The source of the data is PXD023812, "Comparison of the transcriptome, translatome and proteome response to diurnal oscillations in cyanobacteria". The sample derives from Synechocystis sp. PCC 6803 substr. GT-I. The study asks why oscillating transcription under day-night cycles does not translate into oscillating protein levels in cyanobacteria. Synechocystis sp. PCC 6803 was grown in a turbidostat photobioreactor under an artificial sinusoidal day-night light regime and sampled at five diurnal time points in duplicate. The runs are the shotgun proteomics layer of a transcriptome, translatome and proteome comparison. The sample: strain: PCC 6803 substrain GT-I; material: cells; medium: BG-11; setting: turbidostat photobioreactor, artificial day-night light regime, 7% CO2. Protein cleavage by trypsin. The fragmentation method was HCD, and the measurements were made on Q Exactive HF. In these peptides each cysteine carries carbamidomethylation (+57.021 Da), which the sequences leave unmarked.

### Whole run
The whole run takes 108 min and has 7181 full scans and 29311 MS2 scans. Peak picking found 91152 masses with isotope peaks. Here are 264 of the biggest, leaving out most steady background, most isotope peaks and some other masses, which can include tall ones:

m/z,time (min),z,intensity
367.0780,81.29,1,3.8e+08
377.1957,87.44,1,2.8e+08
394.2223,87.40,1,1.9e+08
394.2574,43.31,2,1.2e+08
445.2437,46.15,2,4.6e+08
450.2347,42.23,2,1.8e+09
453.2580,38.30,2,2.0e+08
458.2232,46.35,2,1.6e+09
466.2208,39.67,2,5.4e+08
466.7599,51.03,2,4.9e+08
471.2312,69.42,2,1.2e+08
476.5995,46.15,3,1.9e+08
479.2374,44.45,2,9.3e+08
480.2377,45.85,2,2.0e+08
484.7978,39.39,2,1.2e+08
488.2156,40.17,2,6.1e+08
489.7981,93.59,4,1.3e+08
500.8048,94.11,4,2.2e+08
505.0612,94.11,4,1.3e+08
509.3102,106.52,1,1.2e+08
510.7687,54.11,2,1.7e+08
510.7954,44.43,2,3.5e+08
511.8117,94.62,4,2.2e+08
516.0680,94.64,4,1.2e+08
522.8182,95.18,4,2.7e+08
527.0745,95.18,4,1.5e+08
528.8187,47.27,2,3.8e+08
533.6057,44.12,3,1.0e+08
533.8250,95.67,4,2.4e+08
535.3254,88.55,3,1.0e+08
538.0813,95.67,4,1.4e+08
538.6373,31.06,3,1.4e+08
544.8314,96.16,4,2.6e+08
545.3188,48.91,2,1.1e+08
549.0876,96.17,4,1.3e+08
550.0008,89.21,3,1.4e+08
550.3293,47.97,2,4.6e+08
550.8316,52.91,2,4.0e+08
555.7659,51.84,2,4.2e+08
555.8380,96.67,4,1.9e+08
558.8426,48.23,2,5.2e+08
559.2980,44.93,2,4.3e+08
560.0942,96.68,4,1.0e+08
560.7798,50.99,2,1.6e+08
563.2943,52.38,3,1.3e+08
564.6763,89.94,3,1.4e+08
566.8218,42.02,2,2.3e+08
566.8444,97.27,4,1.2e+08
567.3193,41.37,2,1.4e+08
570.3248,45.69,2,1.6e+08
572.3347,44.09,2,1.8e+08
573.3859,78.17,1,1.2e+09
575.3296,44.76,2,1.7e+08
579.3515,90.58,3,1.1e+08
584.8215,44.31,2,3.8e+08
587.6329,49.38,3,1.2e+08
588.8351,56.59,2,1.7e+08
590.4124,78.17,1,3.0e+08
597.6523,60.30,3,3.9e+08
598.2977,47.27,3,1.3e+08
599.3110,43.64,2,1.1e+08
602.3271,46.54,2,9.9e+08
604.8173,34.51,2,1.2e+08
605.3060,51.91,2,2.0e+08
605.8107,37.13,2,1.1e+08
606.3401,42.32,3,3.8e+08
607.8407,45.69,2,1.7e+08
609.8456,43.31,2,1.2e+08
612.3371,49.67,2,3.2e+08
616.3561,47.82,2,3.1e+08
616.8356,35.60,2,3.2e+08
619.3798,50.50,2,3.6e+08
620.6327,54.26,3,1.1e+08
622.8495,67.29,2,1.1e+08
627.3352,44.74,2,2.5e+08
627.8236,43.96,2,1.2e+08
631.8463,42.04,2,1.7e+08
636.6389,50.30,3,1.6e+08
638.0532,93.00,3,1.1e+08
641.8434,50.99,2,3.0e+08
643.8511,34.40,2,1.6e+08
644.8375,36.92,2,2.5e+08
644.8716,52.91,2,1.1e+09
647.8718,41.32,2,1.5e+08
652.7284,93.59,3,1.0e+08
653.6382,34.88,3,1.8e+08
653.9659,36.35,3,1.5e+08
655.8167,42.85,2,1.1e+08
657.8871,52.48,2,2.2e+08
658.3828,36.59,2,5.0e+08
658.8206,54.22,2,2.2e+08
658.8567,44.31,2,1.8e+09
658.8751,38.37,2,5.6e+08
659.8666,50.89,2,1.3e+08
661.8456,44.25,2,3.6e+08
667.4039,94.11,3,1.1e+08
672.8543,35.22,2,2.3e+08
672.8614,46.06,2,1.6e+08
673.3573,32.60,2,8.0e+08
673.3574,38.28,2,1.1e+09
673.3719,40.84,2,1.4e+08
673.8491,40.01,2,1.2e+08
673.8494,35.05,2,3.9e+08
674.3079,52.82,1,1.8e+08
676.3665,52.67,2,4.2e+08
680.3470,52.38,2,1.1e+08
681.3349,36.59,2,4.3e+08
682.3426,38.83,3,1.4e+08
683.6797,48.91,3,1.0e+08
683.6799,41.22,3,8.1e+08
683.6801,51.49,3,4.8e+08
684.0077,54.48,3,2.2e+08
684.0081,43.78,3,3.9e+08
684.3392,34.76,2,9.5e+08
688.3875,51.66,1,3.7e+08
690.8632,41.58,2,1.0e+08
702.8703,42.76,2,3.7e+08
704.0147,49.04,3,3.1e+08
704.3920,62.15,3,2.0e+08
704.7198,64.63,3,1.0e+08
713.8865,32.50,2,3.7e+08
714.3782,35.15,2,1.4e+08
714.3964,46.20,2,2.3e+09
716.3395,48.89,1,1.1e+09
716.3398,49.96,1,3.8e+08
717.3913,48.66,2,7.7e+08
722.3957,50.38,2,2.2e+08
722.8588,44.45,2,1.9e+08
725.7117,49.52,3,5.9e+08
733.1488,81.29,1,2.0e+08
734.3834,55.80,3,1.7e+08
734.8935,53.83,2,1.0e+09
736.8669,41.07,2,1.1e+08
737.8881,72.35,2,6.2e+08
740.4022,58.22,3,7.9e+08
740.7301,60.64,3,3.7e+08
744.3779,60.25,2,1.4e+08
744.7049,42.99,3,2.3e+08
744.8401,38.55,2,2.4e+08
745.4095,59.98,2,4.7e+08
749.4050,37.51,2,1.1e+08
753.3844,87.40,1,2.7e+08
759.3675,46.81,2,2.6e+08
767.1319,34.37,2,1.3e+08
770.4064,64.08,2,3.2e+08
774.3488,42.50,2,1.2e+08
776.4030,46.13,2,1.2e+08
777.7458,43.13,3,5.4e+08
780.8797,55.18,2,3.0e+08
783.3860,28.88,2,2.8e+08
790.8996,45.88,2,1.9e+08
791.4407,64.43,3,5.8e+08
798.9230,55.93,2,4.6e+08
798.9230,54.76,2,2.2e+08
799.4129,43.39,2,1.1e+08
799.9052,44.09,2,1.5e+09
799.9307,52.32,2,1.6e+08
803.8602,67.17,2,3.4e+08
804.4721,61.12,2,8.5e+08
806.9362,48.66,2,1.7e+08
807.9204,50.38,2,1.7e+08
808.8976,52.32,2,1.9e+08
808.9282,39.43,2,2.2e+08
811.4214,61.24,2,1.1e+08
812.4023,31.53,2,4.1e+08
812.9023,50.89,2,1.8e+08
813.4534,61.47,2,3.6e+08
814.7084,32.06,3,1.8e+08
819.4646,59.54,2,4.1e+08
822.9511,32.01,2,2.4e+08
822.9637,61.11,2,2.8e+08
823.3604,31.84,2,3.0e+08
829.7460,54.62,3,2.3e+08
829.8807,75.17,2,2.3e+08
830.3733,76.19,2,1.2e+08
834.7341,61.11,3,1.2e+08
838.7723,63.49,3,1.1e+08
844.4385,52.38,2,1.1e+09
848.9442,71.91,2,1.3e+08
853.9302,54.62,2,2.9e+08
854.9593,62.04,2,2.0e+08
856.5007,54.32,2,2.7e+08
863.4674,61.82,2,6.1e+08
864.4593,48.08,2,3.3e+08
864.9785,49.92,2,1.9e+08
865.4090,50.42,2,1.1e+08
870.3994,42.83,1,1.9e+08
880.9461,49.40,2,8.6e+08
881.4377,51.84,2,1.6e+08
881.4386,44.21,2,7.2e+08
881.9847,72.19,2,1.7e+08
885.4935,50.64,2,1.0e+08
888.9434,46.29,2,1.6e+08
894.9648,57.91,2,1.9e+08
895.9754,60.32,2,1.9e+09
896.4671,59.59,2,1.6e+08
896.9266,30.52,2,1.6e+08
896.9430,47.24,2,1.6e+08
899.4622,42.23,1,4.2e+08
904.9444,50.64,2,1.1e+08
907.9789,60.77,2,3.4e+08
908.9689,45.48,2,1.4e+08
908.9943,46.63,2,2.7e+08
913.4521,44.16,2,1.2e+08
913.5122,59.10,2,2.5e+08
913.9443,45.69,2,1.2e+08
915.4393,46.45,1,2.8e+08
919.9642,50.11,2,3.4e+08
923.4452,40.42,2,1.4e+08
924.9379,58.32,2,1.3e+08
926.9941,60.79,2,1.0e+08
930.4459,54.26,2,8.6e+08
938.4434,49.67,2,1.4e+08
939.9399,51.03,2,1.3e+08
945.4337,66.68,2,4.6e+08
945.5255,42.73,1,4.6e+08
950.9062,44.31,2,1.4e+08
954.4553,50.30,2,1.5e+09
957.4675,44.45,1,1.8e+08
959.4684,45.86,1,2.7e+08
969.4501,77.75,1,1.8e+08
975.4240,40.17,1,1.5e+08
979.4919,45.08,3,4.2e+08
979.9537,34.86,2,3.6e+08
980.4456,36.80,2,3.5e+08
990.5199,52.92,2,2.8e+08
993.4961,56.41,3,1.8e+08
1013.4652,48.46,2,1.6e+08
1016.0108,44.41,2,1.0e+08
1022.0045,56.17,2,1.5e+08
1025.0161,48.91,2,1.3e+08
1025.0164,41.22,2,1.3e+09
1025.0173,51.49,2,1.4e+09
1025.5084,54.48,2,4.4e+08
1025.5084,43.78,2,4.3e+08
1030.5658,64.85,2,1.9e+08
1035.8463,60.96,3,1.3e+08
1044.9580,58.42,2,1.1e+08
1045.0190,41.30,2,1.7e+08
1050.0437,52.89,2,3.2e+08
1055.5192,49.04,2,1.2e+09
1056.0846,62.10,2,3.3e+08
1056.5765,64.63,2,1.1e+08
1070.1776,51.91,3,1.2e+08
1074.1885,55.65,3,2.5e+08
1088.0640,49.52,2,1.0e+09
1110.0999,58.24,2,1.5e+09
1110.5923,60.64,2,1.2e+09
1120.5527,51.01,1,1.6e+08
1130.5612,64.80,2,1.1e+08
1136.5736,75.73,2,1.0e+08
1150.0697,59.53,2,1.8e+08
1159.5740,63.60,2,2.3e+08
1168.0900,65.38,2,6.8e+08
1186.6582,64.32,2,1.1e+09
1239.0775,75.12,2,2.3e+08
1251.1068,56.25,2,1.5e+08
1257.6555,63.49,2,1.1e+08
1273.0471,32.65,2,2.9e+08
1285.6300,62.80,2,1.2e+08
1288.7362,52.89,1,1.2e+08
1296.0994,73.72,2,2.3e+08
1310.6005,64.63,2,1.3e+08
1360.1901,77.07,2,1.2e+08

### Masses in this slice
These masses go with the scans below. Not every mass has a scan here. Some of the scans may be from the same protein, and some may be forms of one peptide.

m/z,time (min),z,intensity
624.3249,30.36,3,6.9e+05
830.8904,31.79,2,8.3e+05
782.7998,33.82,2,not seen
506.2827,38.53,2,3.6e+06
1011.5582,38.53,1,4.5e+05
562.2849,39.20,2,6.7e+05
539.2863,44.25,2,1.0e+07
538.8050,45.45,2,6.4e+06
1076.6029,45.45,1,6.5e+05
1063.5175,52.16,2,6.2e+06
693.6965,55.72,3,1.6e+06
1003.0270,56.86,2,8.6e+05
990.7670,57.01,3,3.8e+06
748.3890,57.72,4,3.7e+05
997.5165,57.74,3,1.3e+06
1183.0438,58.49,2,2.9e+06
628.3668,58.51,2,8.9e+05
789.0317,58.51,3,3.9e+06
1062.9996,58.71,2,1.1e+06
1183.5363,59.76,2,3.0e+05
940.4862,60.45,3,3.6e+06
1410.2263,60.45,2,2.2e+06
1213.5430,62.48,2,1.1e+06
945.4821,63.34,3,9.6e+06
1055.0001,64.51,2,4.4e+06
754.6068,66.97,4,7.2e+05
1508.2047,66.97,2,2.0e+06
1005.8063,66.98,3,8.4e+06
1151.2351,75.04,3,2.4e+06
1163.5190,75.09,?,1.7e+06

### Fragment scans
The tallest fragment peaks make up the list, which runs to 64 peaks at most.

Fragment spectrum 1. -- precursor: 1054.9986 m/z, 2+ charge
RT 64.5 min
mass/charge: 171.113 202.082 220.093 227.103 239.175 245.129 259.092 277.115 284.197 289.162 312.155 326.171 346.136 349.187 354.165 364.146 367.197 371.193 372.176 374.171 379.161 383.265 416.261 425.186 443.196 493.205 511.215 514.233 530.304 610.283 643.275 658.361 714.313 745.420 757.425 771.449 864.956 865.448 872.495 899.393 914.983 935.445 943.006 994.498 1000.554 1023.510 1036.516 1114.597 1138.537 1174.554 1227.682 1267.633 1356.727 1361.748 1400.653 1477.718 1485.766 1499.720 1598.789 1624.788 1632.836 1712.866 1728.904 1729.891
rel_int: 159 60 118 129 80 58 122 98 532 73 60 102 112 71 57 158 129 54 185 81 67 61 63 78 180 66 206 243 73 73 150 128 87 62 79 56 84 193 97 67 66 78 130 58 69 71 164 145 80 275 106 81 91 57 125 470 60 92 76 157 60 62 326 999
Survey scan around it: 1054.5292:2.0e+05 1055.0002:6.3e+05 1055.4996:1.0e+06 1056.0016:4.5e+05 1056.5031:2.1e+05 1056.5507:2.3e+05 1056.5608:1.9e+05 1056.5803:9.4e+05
Match: [-17.0265]-QISMAEAQGKFPEVVFSGSN (0.99)
Fragment assignments:
y(2)-H2O 202.082
y(2) 220.093
y(3) 277.115
b(3) 312.155
int PEV 326.171
y(4)-H2O 346.136
y(4) 364.146
int FPE 374.171
int FSGS 379.161
b(4)-H2O 425.186
b(4) 443.196
y(5)-H2O 493.205
y(5) 511.215
b(5) 514.233
y(6) 610.283
b(6) 643.275
b(7) 714.313
b(9) 899.393
y(9) 935.445
b(11) 1174.554
y(12) 1267.633
b(13) 1400.653
b(14) 1499.720
b(15) 1598.789

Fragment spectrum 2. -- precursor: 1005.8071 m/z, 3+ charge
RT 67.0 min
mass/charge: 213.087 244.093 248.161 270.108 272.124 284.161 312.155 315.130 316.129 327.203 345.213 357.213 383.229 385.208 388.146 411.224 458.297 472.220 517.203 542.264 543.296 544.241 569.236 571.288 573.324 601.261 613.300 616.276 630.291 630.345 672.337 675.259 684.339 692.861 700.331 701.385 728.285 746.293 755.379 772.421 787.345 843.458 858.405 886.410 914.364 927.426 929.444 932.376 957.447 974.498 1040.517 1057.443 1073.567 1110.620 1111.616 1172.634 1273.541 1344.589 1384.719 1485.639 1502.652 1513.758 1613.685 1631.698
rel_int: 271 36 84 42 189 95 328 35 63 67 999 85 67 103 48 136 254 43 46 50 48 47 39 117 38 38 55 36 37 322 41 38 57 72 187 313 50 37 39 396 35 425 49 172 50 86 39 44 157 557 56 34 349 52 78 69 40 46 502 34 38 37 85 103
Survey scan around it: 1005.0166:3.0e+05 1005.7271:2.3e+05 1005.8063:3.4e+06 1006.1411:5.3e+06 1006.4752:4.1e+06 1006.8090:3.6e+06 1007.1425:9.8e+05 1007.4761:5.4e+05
Match: GVDIWEWASNDAGTEPDVVMAAAGDIPTK (0.99)
Fragment assignments:
int PD 213.087
int DAG 244.093
y(2) 248.161
b(3) 272.124
int PDV 312.155
int AAGD 315.130
int WE 316.129
y(3)-H2O 327.203
y(3) 345.213
a(4) 357.213
b(4) 385.208
int ASND 388.146
int PDVV 411.224
y(4) 458.297
int PDVVM 542.264
a(5) 543.296
int DIWE 544.241
b(5) 571.288
y(5) 573.324
int PDVVMA 613.300
y(6) 630.345
a(6) 672.337
y(14)^2 692.861
b(6) 700.331
y(7) 701.385
y(8) 772.421
y(9) 843.458
b(7) 886.410
y(19)^2 929.444
b(8) 957.447
y(10) 974.498
y(11) 1073.567
y(12) 1172.634
b(11) 1273.541
b(12) 1344.589
y(14) 1384.719
b(14)-NH3 1485.639
b(14) 1502.652
y(15) 1513.758
b(15)-H2O 1613.685
b(15) 1631.698

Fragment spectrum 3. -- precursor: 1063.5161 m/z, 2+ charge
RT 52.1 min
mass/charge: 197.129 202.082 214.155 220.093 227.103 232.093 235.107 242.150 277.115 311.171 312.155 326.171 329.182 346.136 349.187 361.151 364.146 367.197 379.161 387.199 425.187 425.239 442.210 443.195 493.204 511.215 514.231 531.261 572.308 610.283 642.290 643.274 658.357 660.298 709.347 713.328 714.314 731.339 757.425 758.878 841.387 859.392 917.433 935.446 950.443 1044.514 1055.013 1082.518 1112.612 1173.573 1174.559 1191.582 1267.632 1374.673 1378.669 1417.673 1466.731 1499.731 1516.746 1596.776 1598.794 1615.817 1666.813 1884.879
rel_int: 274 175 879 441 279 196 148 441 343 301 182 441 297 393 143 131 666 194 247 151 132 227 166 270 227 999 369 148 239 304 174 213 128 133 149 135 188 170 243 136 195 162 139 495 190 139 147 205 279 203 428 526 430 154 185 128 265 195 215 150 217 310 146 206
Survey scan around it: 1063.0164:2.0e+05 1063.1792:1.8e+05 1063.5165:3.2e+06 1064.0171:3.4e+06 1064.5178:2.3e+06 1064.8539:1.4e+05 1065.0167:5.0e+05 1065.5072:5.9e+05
Against scan 1, this peptide measures about 17.04 Da heavier. Recurring here: that scan's y(2), y(3), y(4), y(5), y(6), y(9) and y(12). Moved by the same mass: scan 1's b(3) to 329.182, b(5) to 531.261, b(6) to 660.298, b(7) to 731.339, b(11) to 1191.582.
Match: QISMAEAQGKFPEVVFSGSN (0.99)
Fragment assignments:
y(2)-H2O 202.082
a(2) 214.155
y(2) 220.093
int PE 227.103
int SGS 232.093
int FS 235.107
b(2) 242.150
y(3) 277.115
b(3)-H2O 311.171
b(3)-NH3 312.155
int PEV 326.171
b(3) 329.182
y(4)-H2O 346.136
y(4) 364.146
int FSGS 379.161
int PEVV 425.239
b(4)-H2O 442.210
b(4)-NH3 443.195
y(5)-H2O 493.204
y(5) 511.215
b(5)-NH3 514.231
b(5) 531.261
int PEVVF 572.308
y(6) 610.283
b(6)-H2O 642.290
b(6)-NH3 643.274
b(6) 660.298
y(7) 709.347
b(7)-H2O 713.328
b(7)-NH3 714.314
b(7) 731.339
b(14)^2 758.878
b(8)-H2O 841.387
b(8) 859.392
y(9)-H2O 917.433
y(9) 935.446
b(10) 1044.514
y(10) 1082.518
b(11)-H2O 1173.573
b(11)-NH3 1174.559
b(11) 1191.582
y(12) 1267.632
y(13)-NH3 1378.669
b(13) 1417.673
y(14) 1466.731
b(14)-NH3 1499.731
b(14) 1516.746
b(15)-NH3 1598.794
b(15) 1615.817
y(16) 1666.813
y(18) 1884.879

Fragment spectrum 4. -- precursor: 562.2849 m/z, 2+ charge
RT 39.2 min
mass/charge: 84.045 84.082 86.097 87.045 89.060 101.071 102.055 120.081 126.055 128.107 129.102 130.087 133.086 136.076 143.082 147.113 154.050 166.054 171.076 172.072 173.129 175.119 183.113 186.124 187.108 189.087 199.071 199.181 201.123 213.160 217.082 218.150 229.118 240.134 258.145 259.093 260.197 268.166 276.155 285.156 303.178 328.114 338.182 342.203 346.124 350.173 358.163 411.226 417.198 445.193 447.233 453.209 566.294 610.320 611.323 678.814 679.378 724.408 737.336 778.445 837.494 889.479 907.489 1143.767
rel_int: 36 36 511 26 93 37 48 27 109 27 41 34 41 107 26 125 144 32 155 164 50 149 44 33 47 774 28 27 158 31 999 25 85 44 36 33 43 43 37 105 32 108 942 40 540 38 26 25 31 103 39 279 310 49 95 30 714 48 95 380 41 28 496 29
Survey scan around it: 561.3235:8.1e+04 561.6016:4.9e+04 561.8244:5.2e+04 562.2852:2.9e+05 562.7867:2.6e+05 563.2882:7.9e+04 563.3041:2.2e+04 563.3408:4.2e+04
Match: SEEVLLDYR (0.99)
Fragment assignments:
imm E-H2O 84.045
imm L/I 86.097
imm E 102.055
imm Y 136.076
y(1) 175.119
a(2) 189.087
b(2)-H2O 199.071
int EV-CO 201.123
int VL 213.160
b(2) 217.082
int EV 229.118
int EE 259.093
b(3)-H2O 328.114
y(2) 338.182
int EVL 342.203
b(3) 346.124
int EEV 358.163
a(4) 417.198
b(4) 445.193
y(3) 453.209
y(4) 566.294
y(5) 679.378
y(6) 778.445
y(7)-H2O 889.479
y(7) 907.489

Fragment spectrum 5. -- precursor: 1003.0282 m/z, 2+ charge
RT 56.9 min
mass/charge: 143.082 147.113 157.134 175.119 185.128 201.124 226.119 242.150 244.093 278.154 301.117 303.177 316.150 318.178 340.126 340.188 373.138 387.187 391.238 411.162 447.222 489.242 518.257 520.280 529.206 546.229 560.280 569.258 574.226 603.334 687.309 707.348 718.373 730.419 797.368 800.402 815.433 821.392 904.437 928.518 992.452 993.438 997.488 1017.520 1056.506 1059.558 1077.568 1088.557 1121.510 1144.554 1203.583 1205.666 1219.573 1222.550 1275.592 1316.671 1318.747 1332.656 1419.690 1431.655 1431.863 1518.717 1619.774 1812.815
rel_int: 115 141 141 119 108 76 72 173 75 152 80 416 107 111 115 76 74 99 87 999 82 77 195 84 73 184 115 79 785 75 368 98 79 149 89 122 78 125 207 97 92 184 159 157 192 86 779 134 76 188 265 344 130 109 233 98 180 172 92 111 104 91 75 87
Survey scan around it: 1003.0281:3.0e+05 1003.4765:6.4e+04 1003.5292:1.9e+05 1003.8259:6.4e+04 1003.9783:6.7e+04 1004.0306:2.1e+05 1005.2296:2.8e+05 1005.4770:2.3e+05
Match: [-17.0265]-QGGNAYLIKPYSPIELMK (0.99)
Fragment assignments:
y(1) 147.113
y(2) 278.154
b(4) 340.126
int PIE 340.188
y(3) 391.238
b(5) 411.162
y(4) 520.280
a(6) 546.229
b(6) 574.226
y(10)^2 603.334
b(7) 687.309
y(6) 730.419
b(8) 800.402
y(9)-H2O 1059.558
y(9) 1077.568
y(10) 1205.666
y(11) 1318.747

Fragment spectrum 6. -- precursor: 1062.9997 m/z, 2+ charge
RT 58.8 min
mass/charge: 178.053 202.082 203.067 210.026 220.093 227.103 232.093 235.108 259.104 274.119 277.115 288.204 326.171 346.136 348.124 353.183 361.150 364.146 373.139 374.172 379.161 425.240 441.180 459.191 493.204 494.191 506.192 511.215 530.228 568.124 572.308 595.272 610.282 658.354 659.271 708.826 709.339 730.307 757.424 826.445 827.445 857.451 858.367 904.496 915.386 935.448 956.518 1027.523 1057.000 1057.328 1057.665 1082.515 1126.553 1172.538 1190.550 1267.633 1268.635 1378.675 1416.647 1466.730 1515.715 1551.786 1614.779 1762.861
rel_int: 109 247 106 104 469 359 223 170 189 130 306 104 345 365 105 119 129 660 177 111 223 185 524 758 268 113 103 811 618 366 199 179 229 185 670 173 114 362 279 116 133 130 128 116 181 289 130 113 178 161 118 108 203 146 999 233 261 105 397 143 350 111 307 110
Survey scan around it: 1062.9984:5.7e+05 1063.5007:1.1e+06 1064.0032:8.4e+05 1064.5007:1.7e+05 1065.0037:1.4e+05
Against scan 1, this peptide measures about 16.00 Da heavier. The peaks in common include that scan's y(2), y(3), y(4), y(5), y(6), y(9) and y(12). Moved by the same mass: scan 1's b(4) to 459.191, b(5) to 530.228, b(6) to 659.271, b(7) to 730.307, b(9) to 915.386.
Match: [-17.0265]-QISM[+15.9949]AEAQGKFPEVVFSGSN (0.99)
Fragment assignments:
y(2)-H2O 202.082
y(2)-NH3 203.067
y(2) 220.093
int PE 227.103
int SGS 232.093
int FS 235.108
y(3)-H2O 259.104
y(3) 277.115
int PEV 326.171
y(4)-H2O 346.136
int M[+15.9949]AE 348.124
y(4) 364.146
int FPE 374.172
int FSGS 379.161
int PEVV 425.240
b(4)-H2O 441.180
b(4) 459.191
y(5)-H2O 493.204
y(5)-NH3 494.191
y(5) 511.215
b(5) 530.228
int PEVVF 572.308
b(6)-CH4SO 595.272
y(6) 610.282
b(6) 659.271
b(13)^2 708.826
b(7) 730.307
b(8) 858.367
b(9) 915.386
y(9) 935.448
y(10) 1082.515
b(11)-CH4SO 1126.553
b(11)-H2O 1172.538
b(11) 1190.550
y(12) 1267.633
y(12) 13C 1268.635
y(13)-NH3 1378.675
b(13) 1416.647
y(14) 1466.730
b(14) 1515.715
b(15) 1614.779

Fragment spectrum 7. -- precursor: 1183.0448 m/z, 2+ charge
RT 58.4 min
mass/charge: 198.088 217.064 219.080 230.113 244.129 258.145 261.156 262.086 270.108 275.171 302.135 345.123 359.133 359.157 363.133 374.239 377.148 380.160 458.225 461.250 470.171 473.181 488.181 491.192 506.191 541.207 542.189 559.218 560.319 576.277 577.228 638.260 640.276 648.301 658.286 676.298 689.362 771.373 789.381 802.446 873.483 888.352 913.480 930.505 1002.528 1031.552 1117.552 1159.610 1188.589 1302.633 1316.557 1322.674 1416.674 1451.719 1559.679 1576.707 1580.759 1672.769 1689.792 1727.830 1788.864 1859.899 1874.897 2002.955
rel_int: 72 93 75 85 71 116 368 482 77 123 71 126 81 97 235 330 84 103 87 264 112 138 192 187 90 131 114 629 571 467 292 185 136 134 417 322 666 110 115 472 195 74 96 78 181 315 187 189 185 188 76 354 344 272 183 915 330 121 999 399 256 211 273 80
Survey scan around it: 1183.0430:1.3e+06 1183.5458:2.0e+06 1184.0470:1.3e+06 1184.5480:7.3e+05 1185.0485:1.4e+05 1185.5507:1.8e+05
Match: SMGTEAVICNNADEALEWLNK (0.99)
Fragment assignments:
b(2) 219.080
y(2)-NH3 244.129
y(2) 261.156
int TEA 302.135
int GTEA 359.157
y(3) 374.239
b(4) 377.148
b(5)-H2O 488.181
b(5) 506.191
b(6)-H2O 559.218
y(4) 560.319
b(6) 577.228
a(7) 648.301
b(7)-H2O 658.286
b(7) 676.298
y(5) 689.362
b(8)-H2O 771.373
b(8) 789.381
y(6) 802.446
y(7) 873.483
y(8) 1002.528
y(9) 1117.552
y(10) 1188.589
y(11) 1302.633
y(12) 1416.674
y(13)-NH3 1559.679
y(13) 1576.707
y(14)-NH3 1672.769
y(14) 1689.792
y(15) 1788.864
y(16) 1859.899

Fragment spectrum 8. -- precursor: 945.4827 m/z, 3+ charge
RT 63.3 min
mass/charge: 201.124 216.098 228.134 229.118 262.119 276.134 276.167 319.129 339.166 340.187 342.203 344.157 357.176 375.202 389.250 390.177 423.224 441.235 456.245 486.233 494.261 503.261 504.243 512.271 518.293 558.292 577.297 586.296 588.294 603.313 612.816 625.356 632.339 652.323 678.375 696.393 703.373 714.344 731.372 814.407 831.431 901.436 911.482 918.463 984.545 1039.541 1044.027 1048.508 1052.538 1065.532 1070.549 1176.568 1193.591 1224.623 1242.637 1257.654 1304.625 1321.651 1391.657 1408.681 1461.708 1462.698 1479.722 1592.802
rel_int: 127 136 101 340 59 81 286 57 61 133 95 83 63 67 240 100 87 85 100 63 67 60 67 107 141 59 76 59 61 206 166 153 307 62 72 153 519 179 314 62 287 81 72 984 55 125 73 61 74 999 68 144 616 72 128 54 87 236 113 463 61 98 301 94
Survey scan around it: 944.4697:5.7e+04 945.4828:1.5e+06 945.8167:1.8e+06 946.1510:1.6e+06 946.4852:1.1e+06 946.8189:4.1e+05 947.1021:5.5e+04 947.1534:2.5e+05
Match: VELNFQPLETALASQQFSQANEITR (0.99)
Fragment assignments:
a(2) 201.124
int SQ 216.098
int LN 228.134
b(2) 229.118
int NF 262.119
int FQ 276.134
y(2) 276.167
int ELN-H2O 339.166
int PLE 340.187
b(3) 342.203
int SQQ 344.157
int ELN 357.176
int LNF 375.202
y(3) 389.250
int NFQ 390.177
int PLET 441.235
b(4) 456.245
int LNFQ 503.261
int ELNF 504.243
int PLETA 512.271
y(4) 518.293
y(10)-H2O^2 588.294
b(5) 603.313
int PLETAL 625.356
y(5) 632.339
y(11)-H2O^2 652.323
y(6) 703.373
b(6)-NH3 714.344
b(6) 731.372
y(7)-NH3 814.407
y(7) 831.431
y(8)-NH3 901.436
y(8) 918.463
y(19)-NH3^2 1044.027
y(9)-NH3 1048.508
y(19)^2 1052.538
y(9) 1065.532
b(9) 1070.549
y(10)-NH3 1176.568
y(10) 1193.591
b(11)-H2O 1224.623
b(11) 1242.637
y(11)-NH3 1304.625
y(11) 1321.651
y(12)-NH3 1391.657
y(12) 1408.681
y(13)-H2O 1461.708
y(13)-NH3 1462.698
y(13) 1479.722
y(14) 1592.802

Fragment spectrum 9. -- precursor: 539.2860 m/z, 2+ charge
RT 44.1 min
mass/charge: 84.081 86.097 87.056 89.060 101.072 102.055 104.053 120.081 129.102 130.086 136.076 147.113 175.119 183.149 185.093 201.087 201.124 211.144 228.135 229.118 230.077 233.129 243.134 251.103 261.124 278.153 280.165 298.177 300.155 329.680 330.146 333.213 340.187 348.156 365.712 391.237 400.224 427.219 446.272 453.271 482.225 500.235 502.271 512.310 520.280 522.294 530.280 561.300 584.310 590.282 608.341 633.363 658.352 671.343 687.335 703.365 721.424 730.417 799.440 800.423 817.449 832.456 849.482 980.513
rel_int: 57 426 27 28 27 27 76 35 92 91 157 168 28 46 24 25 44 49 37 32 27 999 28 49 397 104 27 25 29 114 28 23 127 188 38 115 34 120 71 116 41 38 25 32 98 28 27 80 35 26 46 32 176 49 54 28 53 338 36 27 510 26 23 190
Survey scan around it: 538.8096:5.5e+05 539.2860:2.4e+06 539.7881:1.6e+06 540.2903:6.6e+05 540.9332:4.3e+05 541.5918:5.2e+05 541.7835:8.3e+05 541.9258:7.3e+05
Relative to scan 5, the neutral mass is about 927.48 Da lighter. The peaks in common include scan 5's y(1), y(2), y(3), y(4) and y(6).
Match: PYSPIELMK (0.99)
Fragment assignments:
imm K-NH3 84.081
imm L/I 86.097
imm E 102.055
imm M 104.053
y(1)-H2O 129.102
y(1)-NH3 130.086
imm Y 136.076
y(1) 147.113
int PI-CO 183.149
int SP 185.093
int PI 211.144
a(2) 233.129
int IE 243.134
int YS 251.103
b(2) 261.124
y(2) 278.153
int SPI-H2O 280.165
int SPI 298.177
b(3)-H2O 330.146
int PIE 340.187
b(3) 348.156
y(6)^2 365.712
y(3) 391.237
y(7)-H2O^2 400.224
int SPIE 427.219
int PIEL 453.271
y(4)-H2O 502.271
y(4) 520.280
precursor-H2O^2 530.280
int PIELM 584.310
y(5) 633.363
b(6) 687.335
y(6) 730.417
y(7)-H2O 799.440
b(7) 800.423
y(7) 817.449
y(8) 980.513

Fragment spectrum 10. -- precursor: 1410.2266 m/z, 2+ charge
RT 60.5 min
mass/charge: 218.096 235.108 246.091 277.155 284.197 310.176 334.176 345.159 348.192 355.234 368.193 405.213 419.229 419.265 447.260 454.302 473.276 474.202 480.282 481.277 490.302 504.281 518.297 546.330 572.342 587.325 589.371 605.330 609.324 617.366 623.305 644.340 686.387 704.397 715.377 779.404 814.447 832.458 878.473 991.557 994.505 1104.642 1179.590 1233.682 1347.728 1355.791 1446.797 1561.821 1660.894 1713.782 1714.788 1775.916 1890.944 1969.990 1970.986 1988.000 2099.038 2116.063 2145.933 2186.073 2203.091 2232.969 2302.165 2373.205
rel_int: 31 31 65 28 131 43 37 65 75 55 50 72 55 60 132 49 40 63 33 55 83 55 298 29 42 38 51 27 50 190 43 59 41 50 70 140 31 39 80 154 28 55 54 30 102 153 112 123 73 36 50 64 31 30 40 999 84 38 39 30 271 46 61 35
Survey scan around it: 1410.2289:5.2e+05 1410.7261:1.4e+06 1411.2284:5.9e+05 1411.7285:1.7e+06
Match: AVLYAVSQPDDVDVNEIIVRPTASTF (0.99)
Fragment assignments:
int YA 235.108
int LY 277.155
b(3) 284.197
int YAV 334.176
int LYA 348.192
a(4) 419.265
b(4) 447.260
a(5) 490.302
b(5) 518.297
a(6) 589.371
b(6) 617.366
y(6) 623.305
b(7)-H2O 686.387
b(7) 704.397
y(7) 779.404
b(8)-H2O 814.447
b(8) 832.458
y(8) 878.473
y(9) 991.557
y(18)^2 994.505
y(10) 1104.642
y(11) 1233.682
y(12) 1347.728
y(13) 1446.797
y(14) 1561.821
y(15) 1660.894
y(16) 1775.916
y(17) 1890.944
y(18)-H2O 1969.990
y(18)-NH3 1970.986
y(18) 1988.000
y(19)-NH3 2099.038
y(19) 2116.063
y(20)-NH3 2186.073
y(20) 2203.091
y(21) 2302.165
y(22) 2373.205

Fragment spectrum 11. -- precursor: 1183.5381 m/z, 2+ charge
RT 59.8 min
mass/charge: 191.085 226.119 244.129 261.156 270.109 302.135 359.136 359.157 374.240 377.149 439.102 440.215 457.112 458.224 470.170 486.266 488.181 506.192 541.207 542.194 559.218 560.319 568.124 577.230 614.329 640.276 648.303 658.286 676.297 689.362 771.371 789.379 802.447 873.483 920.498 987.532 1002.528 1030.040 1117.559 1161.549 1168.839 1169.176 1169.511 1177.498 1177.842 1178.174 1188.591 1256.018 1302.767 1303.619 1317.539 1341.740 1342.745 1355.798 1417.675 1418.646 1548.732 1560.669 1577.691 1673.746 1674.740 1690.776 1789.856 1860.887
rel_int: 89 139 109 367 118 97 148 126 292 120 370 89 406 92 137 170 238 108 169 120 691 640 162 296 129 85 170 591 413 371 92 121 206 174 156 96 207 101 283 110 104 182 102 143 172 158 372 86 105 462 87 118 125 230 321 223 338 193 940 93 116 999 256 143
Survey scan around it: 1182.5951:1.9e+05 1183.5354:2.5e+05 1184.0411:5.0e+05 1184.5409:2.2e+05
Relative to scan 7, this peptide measures about 0.99 Da heavier. The peaks in common include that scan's y(3), y(4), y(5), y(6), y(7), y(8), y(9) and y(10). Moved by the same mass: that scan's y(11) to 1303.619, y(13) to 1577.691, y(14) to 1690.776, y(15) to 1789.856, y(16) to 1860.887.
Match: SMGTEAVICNN[+0.9840]ADEALEWLNK (0.98)
Fragment assignments:
a(2) 191.085
y(2)-NH3 244.129
y(2) 261.156
int TEA 302.135
b(4)-H2O 359.136
int GTEA 359.157
y(3) 374.240
b(4) 377.149
b(5)-H2O 488.181
b(5) 506.192
b(6)-H2O 559.218
y(4) 560.319
b(6) 577.230
a(7) 648.303
b(7)-H2O 658.286
b(7) 676.297
y(5) 689.362
b(8)-H2O 771.371
b(8) 789.379
y(6) 802.447
y(7) 873.483
y(8) 1002.528
y(9) 1117.559
y(10) 1188.591
y(11) 1303.619
y(13)-NH3 1560.669
y(13) 1577.691
y(14)-NH3 1673.746
y(14)-NH3 13C 1674.740
y(14) 1690.776
y(15) 1789.856
y(16) 1860.887

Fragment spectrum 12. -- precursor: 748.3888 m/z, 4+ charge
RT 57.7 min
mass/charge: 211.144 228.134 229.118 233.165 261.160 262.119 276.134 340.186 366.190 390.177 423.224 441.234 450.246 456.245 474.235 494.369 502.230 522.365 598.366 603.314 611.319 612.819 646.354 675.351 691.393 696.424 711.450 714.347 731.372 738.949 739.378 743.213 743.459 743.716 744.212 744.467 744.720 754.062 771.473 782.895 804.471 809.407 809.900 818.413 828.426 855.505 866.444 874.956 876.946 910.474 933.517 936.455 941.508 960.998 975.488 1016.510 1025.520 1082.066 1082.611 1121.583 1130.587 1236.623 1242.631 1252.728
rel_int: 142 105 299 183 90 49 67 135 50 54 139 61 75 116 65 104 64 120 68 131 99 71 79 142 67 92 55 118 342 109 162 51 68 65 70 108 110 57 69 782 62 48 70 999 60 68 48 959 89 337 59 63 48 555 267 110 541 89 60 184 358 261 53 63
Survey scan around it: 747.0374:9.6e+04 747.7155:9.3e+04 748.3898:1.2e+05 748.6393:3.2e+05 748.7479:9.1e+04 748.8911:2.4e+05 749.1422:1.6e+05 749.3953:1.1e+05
Against scan 8, the neutral mass is about 156.10 Da heavier. Recurring here: scan 8's b(2), b(4), b(5), b(6) and b(11). Shifted by that mass, divided by the ion's charge: scan 8's y(19)^2 to 1130.587 (y(20)^2 here).
Match: VELNFQPLETALASQQFSQANEITRR (0.99)
Fragment assignments:
int PL 211.144
int LN 228.134
b(2) 229.118
int NF 262.119
int FQ 276.134
int PLE 340.186
int NFQ 390.177
int PLET 441.234
b(4) 456.245
b(5) 603.314
y(10)^2 611.319
y(11)^2 675.351
b(6)-NH3 714.347
b(6) 731.372
y(12)^2 739.378
y(20)^3 754.062
y(13)^2 782.895
y(14)-H2O^2 809.407
y(14)-NH3^2 809.900
y(14)^2 818.413
b(7) 828.426
y(15)-NH3^2 866.444
y(15)^2 874.956
y(16)^2 910.474
b(8) 941.508
y(17)^2 960.998
y(18)-H2O^2 1016.510
y(18)^2 1025.520
y(19)^2 1082.066
y(20)-H2O^2 1121.583
y(20)^2 1130.587
b(11) 1242.631

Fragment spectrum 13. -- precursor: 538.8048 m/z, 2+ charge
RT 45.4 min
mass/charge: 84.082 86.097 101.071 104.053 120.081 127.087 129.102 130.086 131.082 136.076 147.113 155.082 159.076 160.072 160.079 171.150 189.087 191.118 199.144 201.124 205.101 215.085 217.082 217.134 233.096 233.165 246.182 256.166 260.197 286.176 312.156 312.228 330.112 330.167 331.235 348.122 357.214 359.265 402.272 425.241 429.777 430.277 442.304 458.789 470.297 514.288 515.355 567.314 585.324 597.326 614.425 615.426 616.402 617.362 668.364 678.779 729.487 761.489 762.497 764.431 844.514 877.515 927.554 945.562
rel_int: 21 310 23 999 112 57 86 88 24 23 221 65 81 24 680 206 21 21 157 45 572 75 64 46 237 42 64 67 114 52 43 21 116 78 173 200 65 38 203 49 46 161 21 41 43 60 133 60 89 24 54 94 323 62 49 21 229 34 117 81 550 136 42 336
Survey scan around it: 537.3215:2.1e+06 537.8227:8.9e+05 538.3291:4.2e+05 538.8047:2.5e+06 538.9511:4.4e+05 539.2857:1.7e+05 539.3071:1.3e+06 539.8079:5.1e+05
Match: MTDLTLAALK (0.99)
Fragment assignments:
imm K-NH3 84.082
imm L/I 86.097
imm M 104.053
y(1)-H2O 129.102
y(1)-NH3 130.086
y(1) 147.113
int TD-CO 189.087
a(2) 205.101
b(2)-H2O 215.085
int TD 217.082
b(2) 233.096
int LAA 256.166
y(2) 260.197
int TLA 286.176
int TDL-H2O 312.156
b(3)-H2O 330.112
int TDL 330.167
y(3) 331.235
b(3) 348.122
int TLAA 357.214
y(4) 402.272
y(5) 515.355
y(6) 616.402
y(7) 729.487
y(8) 844.514
y(9)-H2O 927.554
y(9) 945.562

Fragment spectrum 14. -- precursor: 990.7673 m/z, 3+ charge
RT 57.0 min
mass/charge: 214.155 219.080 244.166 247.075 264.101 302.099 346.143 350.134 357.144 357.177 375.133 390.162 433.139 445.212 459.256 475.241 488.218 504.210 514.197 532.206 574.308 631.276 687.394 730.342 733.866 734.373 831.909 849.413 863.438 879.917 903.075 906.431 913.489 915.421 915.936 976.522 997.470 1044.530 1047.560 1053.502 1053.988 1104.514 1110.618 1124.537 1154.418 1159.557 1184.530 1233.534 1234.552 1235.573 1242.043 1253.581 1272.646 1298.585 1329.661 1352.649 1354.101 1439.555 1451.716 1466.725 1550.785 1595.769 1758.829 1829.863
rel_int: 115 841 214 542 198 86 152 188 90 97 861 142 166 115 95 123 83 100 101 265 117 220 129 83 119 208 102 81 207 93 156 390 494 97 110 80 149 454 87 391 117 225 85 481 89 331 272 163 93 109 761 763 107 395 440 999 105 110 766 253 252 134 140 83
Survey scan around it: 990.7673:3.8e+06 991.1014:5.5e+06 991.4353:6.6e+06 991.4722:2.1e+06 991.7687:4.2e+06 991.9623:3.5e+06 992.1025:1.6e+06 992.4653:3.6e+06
Match: DMQIDCTNYAYEHGIDMPEIVNWR (0.99)
Fragment assignments:
a(2) 219.080
b(2) 247.075
int QID 357.177
b(3) 375.133
y(3) 475.241
b(4) 488.218
y(4) 574.308
y(5) 687.394
y(12)^2 733.866
y(12)^2 13C 734.373
y(14)^2 879.917
y(15)-H2O^2 906.431
y(7) 913.489
y(8) 1044.530
y(17)^2 1053.988
y(18)^2 1104.514
y(9) 1159.557
y(19)^2 1184.530
y(20)-NH3^2 1233.534
y(20)^2 1242.043
y(10) 1272.646
y(21)^2 1298.585
y(11) 1329.661
y(22)-NH3^2 1354.101
y(12) 1466.725
y(13) 1595.769
y(14) 1758.829
y(15) 1829.863

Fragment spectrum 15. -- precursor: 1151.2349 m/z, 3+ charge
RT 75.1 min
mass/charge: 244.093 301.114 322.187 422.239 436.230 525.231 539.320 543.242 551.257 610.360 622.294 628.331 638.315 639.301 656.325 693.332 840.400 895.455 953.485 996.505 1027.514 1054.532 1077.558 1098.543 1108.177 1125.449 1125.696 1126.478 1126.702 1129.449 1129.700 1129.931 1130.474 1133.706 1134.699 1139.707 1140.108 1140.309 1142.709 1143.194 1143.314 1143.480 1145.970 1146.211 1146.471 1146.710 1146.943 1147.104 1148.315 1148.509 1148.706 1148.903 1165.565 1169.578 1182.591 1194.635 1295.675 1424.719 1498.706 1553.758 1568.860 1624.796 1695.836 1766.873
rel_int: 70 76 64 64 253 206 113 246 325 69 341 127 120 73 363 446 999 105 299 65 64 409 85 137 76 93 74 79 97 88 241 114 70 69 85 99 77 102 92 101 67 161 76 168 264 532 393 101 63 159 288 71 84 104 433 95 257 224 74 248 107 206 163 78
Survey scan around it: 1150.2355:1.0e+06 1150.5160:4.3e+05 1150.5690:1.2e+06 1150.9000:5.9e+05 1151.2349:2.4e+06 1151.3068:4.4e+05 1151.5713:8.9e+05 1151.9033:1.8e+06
Match: no reliable match

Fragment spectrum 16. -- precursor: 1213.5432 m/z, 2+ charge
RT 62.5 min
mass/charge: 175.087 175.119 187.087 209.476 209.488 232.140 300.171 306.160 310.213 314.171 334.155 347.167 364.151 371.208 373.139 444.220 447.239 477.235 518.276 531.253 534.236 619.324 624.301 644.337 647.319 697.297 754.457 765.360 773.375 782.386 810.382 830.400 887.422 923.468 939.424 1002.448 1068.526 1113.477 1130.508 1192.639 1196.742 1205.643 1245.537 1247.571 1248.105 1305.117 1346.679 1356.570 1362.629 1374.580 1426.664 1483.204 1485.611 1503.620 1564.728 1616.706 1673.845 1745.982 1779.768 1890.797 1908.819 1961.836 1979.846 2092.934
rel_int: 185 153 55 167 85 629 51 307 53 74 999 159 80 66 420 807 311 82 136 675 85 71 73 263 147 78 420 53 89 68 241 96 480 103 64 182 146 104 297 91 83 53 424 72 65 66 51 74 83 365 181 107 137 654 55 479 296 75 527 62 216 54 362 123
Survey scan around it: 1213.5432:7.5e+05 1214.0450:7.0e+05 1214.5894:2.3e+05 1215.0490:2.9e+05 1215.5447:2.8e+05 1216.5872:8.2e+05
Match: FWIAEYLEEDQDGGELSPDGR (0.99)
Fragment assignments:
y(1) 175.119
y(2) 232.140
int WI 300.171
a(2) 306.160
int IAE 314.171
b(2) 334.155
y(3) 347.167
int AEY 364.151
int WIA 371.208
y(4) 444.220
b(3) 447.239
int IAEY 477.235
b(4) 518.276
y(5) 531.253
a(5) 619.324
y(6) 644.337
b(5) 647.319
y(7) 773.375
a(6) 782.386
b(6) 810.382
y(8) 830.400
y(9) 887.422
b(7) 923.468
y(10) 1002.448
y(11)-NH3 1113.477
y(11) 1130.508
y(12) 1245.537
y(13)-H2O 1356.570
y(13) 1374.580
y(14)-H2O 1485.611
y(14) 1503.620
y(15) 1616.706
y(16) 1779.768
y(17)-H2O 1890.797
y(17) 1908.819
y(18)-H2O 1961.836
y(18) 1979.846
y(19) 2092.934

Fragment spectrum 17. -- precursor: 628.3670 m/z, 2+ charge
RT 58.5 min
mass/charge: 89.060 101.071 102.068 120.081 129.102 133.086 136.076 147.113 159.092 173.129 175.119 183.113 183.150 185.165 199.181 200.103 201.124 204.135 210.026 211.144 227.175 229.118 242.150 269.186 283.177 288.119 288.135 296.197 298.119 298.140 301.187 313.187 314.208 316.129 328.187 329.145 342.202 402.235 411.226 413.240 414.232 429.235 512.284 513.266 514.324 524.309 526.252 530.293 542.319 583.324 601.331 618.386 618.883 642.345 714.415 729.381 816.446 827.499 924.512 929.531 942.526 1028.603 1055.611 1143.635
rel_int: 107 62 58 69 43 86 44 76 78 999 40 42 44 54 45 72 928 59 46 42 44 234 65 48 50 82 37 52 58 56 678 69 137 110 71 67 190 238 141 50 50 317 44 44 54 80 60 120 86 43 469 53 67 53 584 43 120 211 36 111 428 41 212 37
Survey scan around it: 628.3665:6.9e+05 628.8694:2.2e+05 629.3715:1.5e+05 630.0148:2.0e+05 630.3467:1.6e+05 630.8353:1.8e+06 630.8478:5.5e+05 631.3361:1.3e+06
Match: SLLDILAQTPGK (0.99)
Fragment assignments:
imm Q 101.071
y(1)-H2O 129.102
y(1) 147.113
a(2) 173.129
b(2)-H2O 183.113
int LL-CO 199.181
int AQ 200.103
b(2) 201.124
y(2) 204.135
int LL 227.175
y(3)-H2O 283.177
b(3)-H2O 296.197
y(3) 301.187
int LAQ 313.187
b(3) 314.208
int LLD 342.202
y(4) 402.235
b(4)-H2O 411.226
int DILA 413.240
int LAQT 414.232
b(4) 429.235
y(5)-H2O 512.284
y(5)-NH3 513.266
a(5) 514.324
b(5)-H2O 524.309
y(5) 530.293
b(5) 542.319
y(6)-H2O 583.324
y(6) 601.331
y(7) 714.415
y(8) 827.499
y(9)-H2O 924.512
y(9) 942.526
y(10) 1055.611
Likely co-fragmented peptide: LDVLDQLAEIK/2 at m/z 628.86, with b(2) 229.118, b(3) 328.187, y(7) 816.446, y(8) 929.531, y(9) 1028.603

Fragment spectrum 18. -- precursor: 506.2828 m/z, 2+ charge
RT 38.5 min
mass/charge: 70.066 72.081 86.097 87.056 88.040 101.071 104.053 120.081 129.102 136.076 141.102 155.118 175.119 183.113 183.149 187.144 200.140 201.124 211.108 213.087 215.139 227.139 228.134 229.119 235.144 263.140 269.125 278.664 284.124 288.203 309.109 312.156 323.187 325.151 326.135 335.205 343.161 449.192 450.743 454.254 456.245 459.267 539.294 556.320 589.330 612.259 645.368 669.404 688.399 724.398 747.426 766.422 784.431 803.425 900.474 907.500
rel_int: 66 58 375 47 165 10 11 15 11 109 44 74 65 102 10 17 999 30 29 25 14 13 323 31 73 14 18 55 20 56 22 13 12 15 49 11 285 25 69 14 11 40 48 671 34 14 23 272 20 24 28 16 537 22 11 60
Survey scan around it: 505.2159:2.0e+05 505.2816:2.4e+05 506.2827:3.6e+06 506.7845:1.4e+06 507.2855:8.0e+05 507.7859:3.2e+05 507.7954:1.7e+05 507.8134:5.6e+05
Match: NIDLPGNLR (0.99)
Fragment assignments:
imm P 70.066
imm L/I 86.097
a(1) 87.056
imm D 88.040
y(1) 175.119
a(2) 200.140
int ID-CO 201.124
b(2)-NH3 211.108
b(2) 228.134
int ID 229.119
int PGN 269.125
y(5)^2 278.664
y(2) 288.203
b(3)-H2O 325.151
b(3)-NH3 326.135
y(6)^2 335.205
b(3) 343.161
b(4) 456.245
y(4) 459.267
y(5)-NH3 539.294
y(5) 556.320
y(6) 669.404
y(7)-H2O 766.422
y(7) 784.431

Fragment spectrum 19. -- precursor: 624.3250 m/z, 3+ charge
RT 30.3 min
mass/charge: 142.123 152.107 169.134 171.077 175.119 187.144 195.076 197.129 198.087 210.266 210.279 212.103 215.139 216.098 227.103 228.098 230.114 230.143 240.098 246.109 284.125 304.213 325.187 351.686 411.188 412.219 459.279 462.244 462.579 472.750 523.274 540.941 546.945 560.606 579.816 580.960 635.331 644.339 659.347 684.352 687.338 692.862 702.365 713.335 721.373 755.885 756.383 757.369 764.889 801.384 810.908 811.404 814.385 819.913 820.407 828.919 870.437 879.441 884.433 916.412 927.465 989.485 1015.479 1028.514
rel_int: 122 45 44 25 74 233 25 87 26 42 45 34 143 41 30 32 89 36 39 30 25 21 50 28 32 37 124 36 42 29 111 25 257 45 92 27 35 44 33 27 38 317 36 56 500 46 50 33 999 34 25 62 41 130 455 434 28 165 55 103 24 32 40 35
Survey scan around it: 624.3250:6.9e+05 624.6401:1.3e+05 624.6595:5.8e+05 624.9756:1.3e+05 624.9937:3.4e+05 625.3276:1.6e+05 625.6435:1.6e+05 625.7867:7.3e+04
Match: LTQSGPELTIEAGDQRR (0.99)
Fragment assignments:
y(1) 175.119
a(2) 187.144
b(2)-H2O 197.129
int QS-H2O 198.087
int TQ-H2O 212.103
b(2) 215.139
int QS 216.098
int PE 227.103
int TQ 230.114
y(3)^2 230.143
int GPE 284.125
b(3)-H2O 325.187
y(6)^2 351.686
b(4)-H2O 412.219
y(3) 459.279
y(8)^2 472.750
y(9)^2 523.274
y(10)^2 579.816
y(11)-H2O^2 635.331
y(11)^2 644.339
y(6)-H2O 684.352
y(12)^2 692.862
y(6) 702.365
y(13)^2 721.373
y(14)-H2O^2 755.885
y(14)-NH3^2 756.383
y(14)^2 764.889
y(7)-NH3 814.385
y(15)-H2O^2 819.913
y(15)-NH3^2 820.407
y(15)^2 828.919
y(16)-H2O^2 870.437
y(16)^2 879.441
y(9)-NH3 1028.514

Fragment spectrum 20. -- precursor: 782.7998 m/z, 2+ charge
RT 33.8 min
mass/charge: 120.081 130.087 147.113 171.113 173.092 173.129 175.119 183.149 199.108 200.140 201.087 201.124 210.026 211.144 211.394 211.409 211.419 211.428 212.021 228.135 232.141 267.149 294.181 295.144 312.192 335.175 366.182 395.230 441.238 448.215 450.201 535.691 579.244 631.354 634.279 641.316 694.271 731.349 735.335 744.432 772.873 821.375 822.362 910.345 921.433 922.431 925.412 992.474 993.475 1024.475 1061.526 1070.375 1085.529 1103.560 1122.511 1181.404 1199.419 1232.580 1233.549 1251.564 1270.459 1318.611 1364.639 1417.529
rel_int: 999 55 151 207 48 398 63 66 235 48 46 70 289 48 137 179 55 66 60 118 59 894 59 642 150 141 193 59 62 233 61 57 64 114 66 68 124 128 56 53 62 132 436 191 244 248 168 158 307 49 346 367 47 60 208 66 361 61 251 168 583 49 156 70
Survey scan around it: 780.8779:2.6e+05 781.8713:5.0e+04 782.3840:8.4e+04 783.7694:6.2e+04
Match: FFAECSEDEDGMK (0.99)
Fragment assignments:
imm F 120.081
y(1)-NH3 130.087
y(1) 147.113
int AE-CO 173.092
int AE 201.087
a(2) 267.149
b(2) 295.144
y(3) 335.175
b(3) 366.182
y(4) 450.201
y(9)^2 535.691
y(5) 579.244
y(6) 694.271
y(8) 910.345
y(9) 1070.375
y(10)-H2O 1181.404
y(10) 1199.419
y(11) 1270.459
y(12) 1417.529

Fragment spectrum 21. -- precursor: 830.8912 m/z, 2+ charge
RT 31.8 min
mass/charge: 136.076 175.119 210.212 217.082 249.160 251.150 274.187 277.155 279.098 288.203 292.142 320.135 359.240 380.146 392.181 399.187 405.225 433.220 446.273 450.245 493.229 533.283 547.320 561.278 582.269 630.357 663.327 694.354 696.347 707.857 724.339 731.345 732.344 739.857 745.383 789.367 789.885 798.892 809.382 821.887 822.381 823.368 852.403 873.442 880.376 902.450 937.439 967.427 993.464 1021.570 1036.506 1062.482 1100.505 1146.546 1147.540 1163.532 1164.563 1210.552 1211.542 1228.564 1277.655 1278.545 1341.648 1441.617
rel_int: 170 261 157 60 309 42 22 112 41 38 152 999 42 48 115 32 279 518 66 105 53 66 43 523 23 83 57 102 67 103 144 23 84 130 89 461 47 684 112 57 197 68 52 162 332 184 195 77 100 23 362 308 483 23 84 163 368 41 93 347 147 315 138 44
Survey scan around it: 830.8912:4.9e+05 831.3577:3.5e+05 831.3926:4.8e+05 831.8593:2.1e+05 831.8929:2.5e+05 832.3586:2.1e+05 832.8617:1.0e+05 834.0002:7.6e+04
Match: [-17.0265]-QAHLQYQDM[+15.9949]TSAIR (0.99)
Fragment assignments:
imm Y 136.076
y(1) 175.119
int HL 251.150
y(2) 288.203
a(3) 292.142
b(3) 320.135
y(3) 359.240
a(4) 405.225
b(4) 433.220
y(4) 446.273
int AHLQ 450.245
a(5) 533.283
y(5) 547.320
b(5) 561.278
y(6)-CH4SO 630.357
y(6) 694.354
a(6) 696.347
y(12)-CH4SO^2 707.857
b(6) 724.339
y(12)-NH3^2 731.345
y(12)^2 739.857
y(7)-CH4SO 745.383
precursor-CH4SO^2 798.892
y(7) 809.382
precursor-H2O^2 821.887
precursor-NH3^2 822.381
b(7) 852.403
y(8)-CH4SO 873.442
y(8) 937.439
b(8) 967.427
y(9)-CH4SO 1036.506
y(9) 1100.505
y(10)-CH4SO 1164.563
y(10)-H2O 1210.552
y(10)-NH3 1211.542
y(10) 1228.564
y(11)-CH4SO 1277.655
y(11) 1341.648

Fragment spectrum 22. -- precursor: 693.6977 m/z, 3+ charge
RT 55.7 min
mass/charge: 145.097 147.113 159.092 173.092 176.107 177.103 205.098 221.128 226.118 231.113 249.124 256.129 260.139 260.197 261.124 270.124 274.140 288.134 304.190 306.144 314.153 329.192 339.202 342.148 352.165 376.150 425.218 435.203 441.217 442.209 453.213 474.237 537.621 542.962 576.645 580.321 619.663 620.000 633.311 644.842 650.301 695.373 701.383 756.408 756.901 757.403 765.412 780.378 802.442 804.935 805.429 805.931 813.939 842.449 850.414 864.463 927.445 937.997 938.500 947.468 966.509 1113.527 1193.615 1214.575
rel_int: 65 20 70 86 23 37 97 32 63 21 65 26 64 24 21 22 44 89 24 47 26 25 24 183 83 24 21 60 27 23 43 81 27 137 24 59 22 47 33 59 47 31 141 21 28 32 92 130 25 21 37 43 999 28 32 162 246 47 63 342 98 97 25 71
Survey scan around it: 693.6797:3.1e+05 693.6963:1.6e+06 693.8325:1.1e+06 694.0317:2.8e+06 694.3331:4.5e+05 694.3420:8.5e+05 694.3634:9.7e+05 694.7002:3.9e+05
Match: FGFTPQLEAFLATGNRPGR (0.99)
Fragment assignments:
int AT-CO 145.097
int AT 173.092
a(2) 177.103
b(2) 205.098
int FT-CO 221.128
int PQ 226.118
int FT-H2O 231.113
int FT 249.124
int GFT-H2O 288.134
int GFT 306.144
y(3) 329.192
int PQL 339.202
b(3) 352.165
a(4) 425.218
b(4)-H2O 435.203
b(4) 453.213
int FTPQ 474.237
y(16)^3 576.645
y(11)^2 580.321
y(12)^2 644.842
y(13)^2 701.383
y(14)-H2O^2 756.408
y(14)-NH3^2 756.901
y(7) 757.403
y(14)^2 765.412
y(15)-H2O^2 804.935
y(15)-NH3^2 805.429
y(15)-NH3^2 13C 805.931
y(15)^2 813.939
y(16)^2 864.463
y(17)^2 937.997
y(17)^2 13C 938.500
y(18)^2 966.509

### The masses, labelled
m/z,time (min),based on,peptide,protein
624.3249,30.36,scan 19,LTQSGPELTIEAGDQRR,Slr1794 protein (P72799)
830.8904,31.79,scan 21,[-17.0265]-QAHLQYQDM[+15.9949]TSAIR,slr0453
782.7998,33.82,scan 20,FFAECSEDEDGMK,slr0453
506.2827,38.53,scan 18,NIDLPGNLR,Slr1794 protein (P72799)
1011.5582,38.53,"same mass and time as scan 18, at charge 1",NIDLPGNLR,Slr1794 protein (P72799)
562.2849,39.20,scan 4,SEEVLLDYR,kaiA
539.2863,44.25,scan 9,PYSPIELMK,CheY subfamily (P73175)
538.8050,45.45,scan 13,MTDLTLAALK,pyrE
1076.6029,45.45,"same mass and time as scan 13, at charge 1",MTDLTLAALK,pyrE
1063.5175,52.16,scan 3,QISMAEAQGKFPEVVFSGSN,slr0923
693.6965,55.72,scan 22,FGFTPQLEAFLATGNRPGR,Sll1380 protein (P74162)
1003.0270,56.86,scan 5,[-17.0265]-QGGNAYLIKPYSPIELMK,CheY subfamily (P73175)
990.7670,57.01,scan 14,DMQIDCTNYAYEHGIDMPEIVNWR,slr0453
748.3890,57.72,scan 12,VELNFQPLETALASQQFSQANEITRR,Sll1380 protein (P74162)
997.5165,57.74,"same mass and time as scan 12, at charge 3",VELNFQPLETALASQQFSQANEITRR,Sll1380 protein (P74162)
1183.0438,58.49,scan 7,SMGTEAVICNNADEALEWLNK,CheY subfamily (P73175)
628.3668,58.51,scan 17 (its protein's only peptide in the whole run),SLLDILAQTPGK,Slr1968 protein (P74108) (rests on one peptide)
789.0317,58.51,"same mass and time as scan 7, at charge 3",SMGTEAVICNNADEALEWLNK,CheY subfamily (P73175)
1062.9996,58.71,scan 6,[-17.0265]-QISM[+15.9949]AEAQGKFPEVVFSGSN,slr0923
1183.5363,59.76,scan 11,SMGTEAVICNN[+0.9840]ADEALEWLNK,CheY subfamily (P73175)
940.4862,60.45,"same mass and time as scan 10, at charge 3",AVLYAVSQPDDVDVNEIIVRPTASTF,Slr0315 protein (Q55922)
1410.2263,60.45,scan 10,AVLYAVSQPDDVDVNEIIVRPTASTF,Slr0315 protein (Q55922)
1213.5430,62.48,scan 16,FWIAEYLEEDQDGGELSPDGR,slr0453
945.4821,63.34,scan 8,VELNFQPLETALASQQFSQANEITR,Sll1380 protein (P74162)
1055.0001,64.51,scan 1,[-17.0265]-QISMAEAQGKFPEVVFSGSN,slr0923
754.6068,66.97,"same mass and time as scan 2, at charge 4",GVDIWEWASNDAGTEPDVVMAAAGDIPTK,slr0453
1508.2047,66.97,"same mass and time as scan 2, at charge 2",GVDIWEWASNDAGTEPDVVMAAAGDIPTK,slr0453
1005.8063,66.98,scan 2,GVDIWEWASNDAGTEPDVVMAAAGDIPTK,slr0453
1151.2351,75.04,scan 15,unassigned,-
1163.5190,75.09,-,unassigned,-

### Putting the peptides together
- Scans 2, 14, 16, 20 and 21: 5 peptides of Probable phosphoketolase (slr0453, P74690). These scans cover residues 121-133, 453-473, 603-616, 621-649 and 779-802 of its 805 residues.
- Scans 5, 7, 9 and 11: 3 peptides of CheY subfamily (sll1292, P73175). These scans cover residues 23-43 and 97-114 of its 121 residues.
- Scans 8, 12 and 22: 3 peptides of Sll1380 protein (sll1380, P74162). These scans cover residues 46-71 and 113-131 of its 214 residues.
- Scans 18 and 19: 2 peptides of Slr1794 protein (slr1794, P72799). These scans cover residues 319-344 of its 362 residues.